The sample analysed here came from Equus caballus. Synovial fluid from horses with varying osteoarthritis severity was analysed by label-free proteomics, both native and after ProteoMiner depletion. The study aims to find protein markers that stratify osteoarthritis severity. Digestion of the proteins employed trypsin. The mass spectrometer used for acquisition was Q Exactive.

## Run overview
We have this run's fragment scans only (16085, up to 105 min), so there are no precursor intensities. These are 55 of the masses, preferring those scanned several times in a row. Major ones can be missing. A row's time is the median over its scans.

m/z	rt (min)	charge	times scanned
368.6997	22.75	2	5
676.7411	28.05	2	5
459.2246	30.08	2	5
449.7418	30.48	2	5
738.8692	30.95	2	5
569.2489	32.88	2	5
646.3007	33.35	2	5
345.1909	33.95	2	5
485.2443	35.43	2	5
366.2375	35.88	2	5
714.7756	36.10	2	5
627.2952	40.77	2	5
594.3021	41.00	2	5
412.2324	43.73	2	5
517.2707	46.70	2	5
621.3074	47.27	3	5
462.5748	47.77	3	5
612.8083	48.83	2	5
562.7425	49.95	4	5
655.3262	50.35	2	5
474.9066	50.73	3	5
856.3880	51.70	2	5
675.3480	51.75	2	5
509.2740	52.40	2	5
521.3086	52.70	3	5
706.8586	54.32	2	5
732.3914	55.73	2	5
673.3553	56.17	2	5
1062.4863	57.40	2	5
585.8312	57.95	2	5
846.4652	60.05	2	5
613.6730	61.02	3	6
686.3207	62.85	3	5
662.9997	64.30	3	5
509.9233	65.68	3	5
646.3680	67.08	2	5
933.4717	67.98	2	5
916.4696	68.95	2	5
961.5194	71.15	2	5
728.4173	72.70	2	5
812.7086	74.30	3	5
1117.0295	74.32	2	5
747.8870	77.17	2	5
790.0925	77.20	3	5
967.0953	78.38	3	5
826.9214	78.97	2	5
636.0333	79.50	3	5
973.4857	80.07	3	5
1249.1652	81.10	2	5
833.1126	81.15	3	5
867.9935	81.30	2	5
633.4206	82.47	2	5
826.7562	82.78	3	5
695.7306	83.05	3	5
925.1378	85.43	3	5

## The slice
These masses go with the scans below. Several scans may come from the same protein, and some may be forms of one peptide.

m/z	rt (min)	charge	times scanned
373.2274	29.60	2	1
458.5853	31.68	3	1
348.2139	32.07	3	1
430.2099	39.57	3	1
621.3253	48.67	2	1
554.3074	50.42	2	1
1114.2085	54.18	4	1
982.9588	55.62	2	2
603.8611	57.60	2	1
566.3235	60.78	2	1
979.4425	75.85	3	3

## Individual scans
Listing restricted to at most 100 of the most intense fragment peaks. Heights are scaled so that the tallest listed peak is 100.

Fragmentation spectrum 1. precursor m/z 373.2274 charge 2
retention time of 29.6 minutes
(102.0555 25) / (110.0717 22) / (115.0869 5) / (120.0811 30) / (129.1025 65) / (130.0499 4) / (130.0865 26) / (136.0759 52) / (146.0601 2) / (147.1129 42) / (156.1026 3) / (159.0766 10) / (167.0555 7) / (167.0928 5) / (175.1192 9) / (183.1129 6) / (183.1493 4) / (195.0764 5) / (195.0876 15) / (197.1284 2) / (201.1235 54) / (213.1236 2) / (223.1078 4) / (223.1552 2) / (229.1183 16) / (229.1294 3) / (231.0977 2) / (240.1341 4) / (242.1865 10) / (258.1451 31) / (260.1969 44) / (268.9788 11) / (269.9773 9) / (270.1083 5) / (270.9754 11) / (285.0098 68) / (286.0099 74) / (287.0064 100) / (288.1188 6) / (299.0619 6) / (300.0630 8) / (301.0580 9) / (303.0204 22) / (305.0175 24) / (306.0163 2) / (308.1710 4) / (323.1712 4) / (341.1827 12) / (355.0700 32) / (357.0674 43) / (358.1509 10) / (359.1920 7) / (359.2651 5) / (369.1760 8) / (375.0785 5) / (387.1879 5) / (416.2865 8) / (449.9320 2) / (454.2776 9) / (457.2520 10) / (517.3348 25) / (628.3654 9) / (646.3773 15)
ID: VETGVLK - confident
Protein: Elongation factor 1-alpha 1 (EEF1A1, A2Q0Z0)
Interpreted peaks: 147.1129 = y1, 260.1969 = y2, 359.2651 = y3, 416.2865 = y4, 517.3348 = y5, 646.3773 = y6, 229.1183 = b2, 387.1879 = b4, 129.1025 = y1-H2O, 130.0865 = y1-NH3, 242.1865 = y2-H2O, 628.3654 = y6-H2O, 369.1760 = b4-H2O, 201.1235 = a2, 359.1920 = a4, 240.1341 = TGV-H2O internal, 258.1451 = TGV internal, 270.1083 = ETG-H2O internal, 288.1188 = ETG internal, 102.0555 = imm(E)

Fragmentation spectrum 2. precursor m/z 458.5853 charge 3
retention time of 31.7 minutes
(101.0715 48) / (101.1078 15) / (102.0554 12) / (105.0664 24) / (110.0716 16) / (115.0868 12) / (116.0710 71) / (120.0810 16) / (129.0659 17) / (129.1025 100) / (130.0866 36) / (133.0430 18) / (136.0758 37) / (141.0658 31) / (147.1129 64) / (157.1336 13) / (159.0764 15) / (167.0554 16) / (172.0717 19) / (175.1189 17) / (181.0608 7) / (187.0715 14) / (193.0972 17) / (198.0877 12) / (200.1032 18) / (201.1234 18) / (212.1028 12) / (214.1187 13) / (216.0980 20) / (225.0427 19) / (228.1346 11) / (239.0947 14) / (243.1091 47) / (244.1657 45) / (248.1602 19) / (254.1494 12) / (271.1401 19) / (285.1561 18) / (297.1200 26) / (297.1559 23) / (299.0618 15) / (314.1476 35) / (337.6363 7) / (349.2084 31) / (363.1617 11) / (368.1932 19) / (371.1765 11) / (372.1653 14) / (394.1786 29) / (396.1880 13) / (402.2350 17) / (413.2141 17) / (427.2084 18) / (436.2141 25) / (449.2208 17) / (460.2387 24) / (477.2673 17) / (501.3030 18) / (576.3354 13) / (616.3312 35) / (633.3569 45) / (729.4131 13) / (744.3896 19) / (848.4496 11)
ID: VNGAAISQGVQTTK - confident
Protein: Immmunoglobulin lambda light chain variable region (IGL, A0A0A1E6L5)
Interpreted peaks: 147.1129 = y1, 248.1602 = y2, 349.2084 = y3, 477.2673 = y4, 576.3354 = y5, 633.3569 = y6, 848.4496 = y8, 214.1187 = b2, 271.1401 = b3, 413.2141 = b5, 129.1025 = y1-H2O, 130.0866 = y1-NH3, 116.0710 = y2-NH3++, 460.2387 = y4-NH3, 616.3312 = y6-NH3, 744.3896 = y7-NH3, 396.1880 = b5-NH3, 200.1032 = GAA internal, 243.1091 = NGA internal, 285.1561 = QGV internal, 314.1476 = NGAA internal, 101.0715 = imm(Q), 101.1078 = imm(K)

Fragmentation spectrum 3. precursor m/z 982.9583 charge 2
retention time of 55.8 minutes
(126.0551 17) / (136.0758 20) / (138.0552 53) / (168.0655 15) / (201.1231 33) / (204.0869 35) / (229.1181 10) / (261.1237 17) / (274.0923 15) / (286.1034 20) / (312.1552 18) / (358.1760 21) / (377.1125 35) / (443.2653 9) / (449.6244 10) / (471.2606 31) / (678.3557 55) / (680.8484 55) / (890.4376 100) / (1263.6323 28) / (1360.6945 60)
ID: EVTC(+57.02)DPPYIPN(+0.98)GVYSPR - fairly confident
Protein: Complement factor H (CFH, F7E3H8)
Interpreted peaks: 678.3557 = y6, 890.4376 = y8, 1263.6323 = y11, 1360.6945 = y12, 680.8484 = y12++, 229.1181 = b2, 312.1552 = b3-H2O, 201.1231 = a2, 261.1237 = PY internal, 358.1760 = PPY internal, 377.1125 = TC(+57.02)D internal, 471.2606 = PPYI internal, 136.0758 = imm(Y)

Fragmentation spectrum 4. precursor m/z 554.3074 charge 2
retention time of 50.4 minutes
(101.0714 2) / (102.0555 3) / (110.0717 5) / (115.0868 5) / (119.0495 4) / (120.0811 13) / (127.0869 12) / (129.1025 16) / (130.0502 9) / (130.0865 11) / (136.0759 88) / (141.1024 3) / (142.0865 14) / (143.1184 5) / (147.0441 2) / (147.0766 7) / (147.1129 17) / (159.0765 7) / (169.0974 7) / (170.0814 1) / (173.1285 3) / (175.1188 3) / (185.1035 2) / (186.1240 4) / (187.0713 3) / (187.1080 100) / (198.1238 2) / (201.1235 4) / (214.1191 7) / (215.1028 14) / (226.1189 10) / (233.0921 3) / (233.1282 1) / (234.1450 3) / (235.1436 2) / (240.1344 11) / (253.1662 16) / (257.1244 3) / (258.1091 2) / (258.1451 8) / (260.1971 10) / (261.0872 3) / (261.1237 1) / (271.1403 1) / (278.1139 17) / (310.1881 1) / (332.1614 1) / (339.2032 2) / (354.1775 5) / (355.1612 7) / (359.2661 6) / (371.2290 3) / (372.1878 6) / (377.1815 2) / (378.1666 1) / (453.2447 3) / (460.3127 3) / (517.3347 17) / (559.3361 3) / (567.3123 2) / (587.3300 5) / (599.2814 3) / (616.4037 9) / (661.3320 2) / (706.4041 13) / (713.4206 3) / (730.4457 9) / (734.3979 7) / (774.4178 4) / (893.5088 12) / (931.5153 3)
ID: DVYNVGTVLK - confident
Protein: Complement component 4 binding protein alpha (C4BPA, A0A3Q2HVB6)
Interpreted peaks: 147.1129 = y1, 260.1971 = y2, 359.2661 = y3, 460.3127 = y4, 517.3347 = y5, 616.4037 = y6, 730.4457 = y7, 893.5088 = y8, 215.1028 = b2, 378.1666 = b3, 129.1025 = y1-H2O, 130.0865 = y1-NH3, 713.4206 = y7-NH3, 187.1080 = a2, 159.0765 = GT internal, 173.1285 = TV-CO internal, 186.1240 = NV-CO internal, 201.1235 = TV internal, 214.1191 = NV internal, 240.1344 = VGT-H2O internal, 258.1451 = VGT internal, 271.1403 = NVG internal, 278.1139 = YN internal, 371.2290 = GTVL internal, 372.1878 = NVGT internal, 377.1815 = VYN internal, 136.0759 = imm(Y)

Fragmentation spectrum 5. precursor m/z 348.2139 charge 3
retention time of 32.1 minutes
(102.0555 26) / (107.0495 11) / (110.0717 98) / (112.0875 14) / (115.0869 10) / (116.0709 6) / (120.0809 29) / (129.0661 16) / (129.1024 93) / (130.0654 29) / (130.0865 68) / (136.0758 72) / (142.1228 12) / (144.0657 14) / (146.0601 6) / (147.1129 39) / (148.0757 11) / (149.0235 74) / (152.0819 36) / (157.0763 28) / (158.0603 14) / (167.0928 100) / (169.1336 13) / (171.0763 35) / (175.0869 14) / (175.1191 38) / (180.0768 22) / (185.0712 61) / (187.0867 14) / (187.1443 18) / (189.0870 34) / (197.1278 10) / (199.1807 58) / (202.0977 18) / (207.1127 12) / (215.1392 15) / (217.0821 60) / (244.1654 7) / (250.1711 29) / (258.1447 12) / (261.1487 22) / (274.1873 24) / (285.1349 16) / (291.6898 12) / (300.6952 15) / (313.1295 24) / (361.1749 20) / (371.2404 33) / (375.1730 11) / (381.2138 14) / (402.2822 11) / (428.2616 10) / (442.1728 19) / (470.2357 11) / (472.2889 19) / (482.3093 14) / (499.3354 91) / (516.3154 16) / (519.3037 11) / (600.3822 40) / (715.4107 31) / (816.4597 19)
ID: IITDTPVRK - confident
Protein: a variant or close relative of Periostin (POSTN, F6Y0G5)
Interpreted peaks: 147.1129 = y1, 402.2822 = y3, 499.3354 = y4, 250.1711 = y4++, 600.3822 = y5, 300.6952 = y5++, 715.4107 = y6, 816.4597 = y7, 129.1024 = y1-H2O, 130.0865 = y1-NH3, 482.3093 = y4-NH3, 291.6898 = y5-H2O++, 199.1807 = a2, 112.0875 = imm(R-NH3)

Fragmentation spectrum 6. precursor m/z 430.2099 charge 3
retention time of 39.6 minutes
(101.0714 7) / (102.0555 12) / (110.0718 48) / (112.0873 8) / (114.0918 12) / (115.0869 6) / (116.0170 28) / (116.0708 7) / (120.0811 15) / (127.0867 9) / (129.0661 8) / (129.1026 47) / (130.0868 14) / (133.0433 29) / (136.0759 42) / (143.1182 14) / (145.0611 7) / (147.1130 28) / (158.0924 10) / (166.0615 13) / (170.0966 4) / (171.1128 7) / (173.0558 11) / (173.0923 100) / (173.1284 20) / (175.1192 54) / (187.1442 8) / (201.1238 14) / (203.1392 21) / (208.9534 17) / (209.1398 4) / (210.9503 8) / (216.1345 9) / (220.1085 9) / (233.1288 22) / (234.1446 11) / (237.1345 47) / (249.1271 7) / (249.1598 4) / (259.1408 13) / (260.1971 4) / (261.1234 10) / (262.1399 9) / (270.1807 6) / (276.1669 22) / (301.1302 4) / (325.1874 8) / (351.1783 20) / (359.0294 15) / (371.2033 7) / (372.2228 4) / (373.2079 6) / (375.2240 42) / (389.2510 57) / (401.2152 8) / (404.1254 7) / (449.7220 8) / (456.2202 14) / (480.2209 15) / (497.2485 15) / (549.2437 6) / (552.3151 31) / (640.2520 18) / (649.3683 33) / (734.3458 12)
ID: VHNEC(+57.02)PYITR - confident
Protein: Carboxypeptidase N catalytic chain (CPN1, F6WZA8)
Interpreted peaks: 175.1192 = y1, 276.1669 = y2, 389.2510 = y3, 552.3151 = y4, 649.3683 = y5, 325.1874 = y5++, 237.1345 = b2, 351.1783 = b3, 480.2209 = b4, 640.2520 = b5, 158.0924 = y1-NH3, 259.1408 = y2-NH3, 372.2228 = y3-NH3, 549.2437 = b9-NH3++, 209.1398 = a2, 404.1254 = NEC(+57.02) internal, 102.0555 = imm(E), 110.0718 = imm(H), 112.0873 = imm(R-NH3), 133.0433 = imm(C(cam)), 136.0759 = imm(Y)

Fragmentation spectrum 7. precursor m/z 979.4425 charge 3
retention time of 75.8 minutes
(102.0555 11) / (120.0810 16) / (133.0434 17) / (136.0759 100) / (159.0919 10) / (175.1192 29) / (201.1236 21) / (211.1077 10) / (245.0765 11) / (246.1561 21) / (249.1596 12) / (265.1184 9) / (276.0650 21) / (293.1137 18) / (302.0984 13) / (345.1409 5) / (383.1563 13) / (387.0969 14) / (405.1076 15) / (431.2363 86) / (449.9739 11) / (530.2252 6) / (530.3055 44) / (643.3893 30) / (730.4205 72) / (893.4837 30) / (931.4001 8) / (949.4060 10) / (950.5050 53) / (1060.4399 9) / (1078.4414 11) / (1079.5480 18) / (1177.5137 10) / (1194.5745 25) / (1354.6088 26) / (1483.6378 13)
ID: EVN(+0.98)GFWTNEVLYEC(+57.02)DEGYSLVGQAR - fairly confident
Protein: Complement component 4 binding protein alpha (C4BPA, A0A3Q2HVB6)
Interpreted peaks: 175.1192 = y1, 246.1561 = y2, 431.2363 = y4, 530.3055 = y5, 643.3893 = y6, 730.4205 = y7, 893.4837 = y8, 950.5050 = y9, 1079.5480 = y10, 1194.5745 = y11, 1354.6088 = y12, 1483.6378 = y13, 949.4060 = b8, 1078.4414 = b9, 1177.5137 = b10, 211.1077 = b2-H2O, 383.1563 = b4-H2O, 530.2252 = b5-H2O, 931.4001 = b8-H2O, 1060.4399 = b9-H2O, 102.0555 = a1, 201.1236 = a2, 245.0765 = DE internal, 265.1184 = YE-CO internal, 276.0650 = C(+57.02)D internal, 293.1137 = YE internal, 302.0984 = DEG internal, 345.1409 = TNE internal, 387.0969 = EC(+57.02)D-H2O internal, 405.1076 = EC(+57.02)D internal, 120.0810 = imm(F), 133.0434 = imm(C(cam)), 136.0759 = imm(Y), 159.0919 = imm(W)

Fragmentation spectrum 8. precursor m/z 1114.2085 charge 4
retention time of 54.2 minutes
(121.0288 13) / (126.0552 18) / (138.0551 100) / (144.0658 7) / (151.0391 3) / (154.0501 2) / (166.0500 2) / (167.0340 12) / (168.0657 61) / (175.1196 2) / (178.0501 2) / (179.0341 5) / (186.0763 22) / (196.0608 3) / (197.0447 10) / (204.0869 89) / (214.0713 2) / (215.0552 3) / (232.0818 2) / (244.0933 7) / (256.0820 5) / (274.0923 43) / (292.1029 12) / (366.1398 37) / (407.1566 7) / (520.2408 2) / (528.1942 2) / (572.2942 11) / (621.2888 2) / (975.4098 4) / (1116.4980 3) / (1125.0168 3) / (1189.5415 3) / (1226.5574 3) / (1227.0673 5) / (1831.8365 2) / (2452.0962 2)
ID: DQYITPEN(+2204.77)VTIQC(+57.02)DPHYR - fairly confident
Protein: Complement component 4 binding protein alpha (C4BPA, A0A3Q2HVB6)
Interpreted peaks: 175.1196 = y1, 572.2942 = y4, 975.4098 = y7, 1189.5415 = y9, 244.0933 = b2, 407.1566 = b3, 520.2408 = b4, 621.2888 = b5, 138.0551 = HexNAc fragment, 144.0658 = HexNAc fragment, 168.0657 = HexNAc-2H2O, 186.0763 = HexNAc-H2O, 204.0869 = HexNAc, 274.0923 = NeuAc-H2O, 292.1029 = NeuAc, 366.1398 = HexHexNAc, 528.1942 = Hex2HexNAc, 1125.0168 = Y0++, 1226.5574 = Y1++, 2452.0962 = Y1, 1227.0673 = Y1++ iso1

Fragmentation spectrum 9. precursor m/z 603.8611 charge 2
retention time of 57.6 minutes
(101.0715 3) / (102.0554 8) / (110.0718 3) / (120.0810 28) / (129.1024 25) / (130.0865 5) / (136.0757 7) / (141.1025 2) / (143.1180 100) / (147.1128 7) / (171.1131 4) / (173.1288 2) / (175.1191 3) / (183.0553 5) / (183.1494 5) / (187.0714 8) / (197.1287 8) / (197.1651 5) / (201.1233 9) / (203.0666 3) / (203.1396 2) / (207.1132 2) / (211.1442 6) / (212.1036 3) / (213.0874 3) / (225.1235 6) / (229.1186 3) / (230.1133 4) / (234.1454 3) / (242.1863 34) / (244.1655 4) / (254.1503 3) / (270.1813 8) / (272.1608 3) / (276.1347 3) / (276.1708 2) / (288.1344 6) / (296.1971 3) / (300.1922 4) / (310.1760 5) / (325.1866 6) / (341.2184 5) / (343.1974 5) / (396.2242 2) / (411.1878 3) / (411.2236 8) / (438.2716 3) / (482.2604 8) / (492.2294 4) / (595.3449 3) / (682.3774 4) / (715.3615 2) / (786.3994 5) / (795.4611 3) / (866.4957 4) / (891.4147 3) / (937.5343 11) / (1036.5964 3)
ID: (+57.02)-IVAALSIATYK - fairly confident
Protein: SMB domain-containing protein (F6VTD3)
Interpreted peaks: 147.1128 = y1, 310.1760 = y2, 411.2236 = y3, 482.2604 = y4, 595.3449 = y5, 682.3774 = y6, 795.4611 = y7, 866.4957 = y8, 937.5343 = y9, 1036.5964 = y10, 171.1131 = b1, 270.1813 = b2, 341.2184 = b3, 129.1024 = y1-H2O, 130.0865 = y1-NH3, 143.1180 = a1, 242.1863 = a2, 173.1288 = LS-CO internal, 201.1233 = LS internal, 254.1503 = ALS-H2O internal, 272.1608 = ALS internal, 343.1974 = AALS internal, 136.0757 = imm(Y)

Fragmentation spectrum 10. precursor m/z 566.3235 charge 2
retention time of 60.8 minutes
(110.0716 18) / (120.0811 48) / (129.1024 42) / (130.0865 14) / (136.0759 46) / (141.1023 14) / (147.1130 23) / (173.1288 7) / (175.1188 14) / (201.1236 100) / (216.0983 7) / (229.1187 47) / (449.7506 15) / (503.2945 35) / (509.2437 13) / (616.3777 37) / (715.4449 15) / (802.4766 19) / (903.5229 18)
ID: DLTSVLSLQR - confident
Protein: Spectrin beta chain (SPTB, A0A3Q2HTV6)
Interpreted peaks: 175.1188 = y1, 503.2945 = y4, 616.3777 = y5, 715.4449 = y6, 802.4766 = y7, 903.5229 = y8, 229.1187 = b2, 201.1236 = a2

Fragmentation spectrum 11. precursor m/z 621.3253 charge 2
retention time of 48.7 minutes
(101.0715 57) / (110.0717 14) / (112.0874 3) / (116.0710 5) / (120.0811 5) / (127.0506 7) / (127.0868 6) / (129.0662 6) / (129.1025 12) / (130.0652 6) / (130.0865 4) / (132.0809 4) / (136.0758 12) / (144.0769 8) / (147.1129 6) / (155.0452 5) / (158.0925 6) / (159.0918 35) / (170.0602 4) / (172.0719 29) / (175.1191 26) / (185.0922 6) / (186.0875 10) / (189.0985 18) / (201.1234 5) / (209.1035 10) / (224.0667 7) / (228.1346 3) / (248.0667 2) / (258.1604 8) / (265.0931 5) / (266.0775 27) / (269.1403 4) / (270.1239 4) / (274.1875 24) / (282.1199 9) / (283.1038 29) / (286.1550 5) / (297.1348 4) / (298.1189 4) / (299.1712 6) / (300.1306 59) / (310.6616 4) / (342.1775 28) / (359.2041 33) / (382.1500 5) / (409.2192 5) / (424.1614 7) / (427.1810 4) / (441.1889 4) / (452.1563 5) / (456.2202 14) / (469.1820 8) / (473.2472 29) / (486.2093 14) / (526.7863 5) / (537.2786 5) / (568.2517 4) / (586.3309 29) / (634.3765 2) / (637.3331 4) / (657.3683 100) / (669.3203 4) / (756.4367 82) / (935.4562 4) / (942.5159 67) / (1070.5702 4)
ID: NGQWVALNPSR - confident
Protein: Complement factor H (CFH, F7E3H8)
Interpreted peaks: 175.1191 = y1, 359.2041 = y3, 473.2472 = y4, 586.3309 = y5, 657.3683 = y6, 756.4367 = y7, 942.5159 = y8, 1070.5702 = y9, 172.0719 = b2, 300.1306 = b3, 486.2093 = b4, 158.0925 = y1-NH3, 342.1775 = y3-NH3, 456.2202 = y4-NH3, 526.7863 = y9-H2O++, 155.0452 = b2-NH3, 282.1199 = b3-H2O, 283.1038 = b3-NH3, 469.1820 = b4-NH3, 568.2517 = b5-NH3, 144.0769 = a2, 185.0922 = PS internal, 186.0875 = GQ internal, 228.1346 = LN internal, 258.1604 = WV-CO internal, 286.1550 = WV internal, 299.1712 = ALN internal, 101.0715 = imm(Q), 112.0874 = imm(R-NH3), 159.0918 = imm(W)
Further peaks fit a co-eluting peptide: HASLQTTSTGSGPFTDVR/3 at m/z 621.31, with 209.1035 = b2, 274.1875 = y2, 409.2192 = b4, 537.2786 = b5, 637.3331 = y5, 935.4562 = y9

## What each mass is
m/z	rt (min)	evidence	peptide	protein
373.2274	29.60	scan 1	VETGVLK	EEF1A1
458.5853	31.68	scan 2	VNGAAISQGVQTTK	IGL
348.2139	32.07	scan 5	IITDTPVRK	a variant or close relative of POSTN
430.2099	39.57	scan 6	VHNEC(+57.02)PYITR	CPN1
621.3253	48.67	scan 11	NGQWVALNPSR	CFH
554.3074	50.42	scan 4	DVYNVGTVLK	C4BPA
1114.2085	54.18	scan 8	DQYITPEN(+2204.77)VTIQC(+57.02)DPHYR	C4BPA
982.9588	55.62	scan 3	EVTC(+57.02)DPPYIPN(+0.98)GVYSPR	CFH
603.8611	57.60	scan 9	(+57.02)-IVAALSIATYK	SMB domain-containing protein (F6VTD3)
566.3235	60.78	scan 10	DLTSVLSLQR	SPTB
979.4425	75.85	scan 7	EVN(+0.98)GFWTNEVLYEC(+57.02)DEGYSLVGQAR	C4BPA

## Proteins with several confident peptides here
- Scans 3 and 11: 2 peptides of Complement factor H (CFH, F7E3H8). These scans cover residues 76-86 and 272-288 of its 1192 residues.
- Scans 4, 7 and 8: 3 peptides of Complement component 4 binding protein alpha (C4BPA, A0A3Q2HVB6). These scans cover residues 440-449, 558-582 and 616-633 of its 714 residues.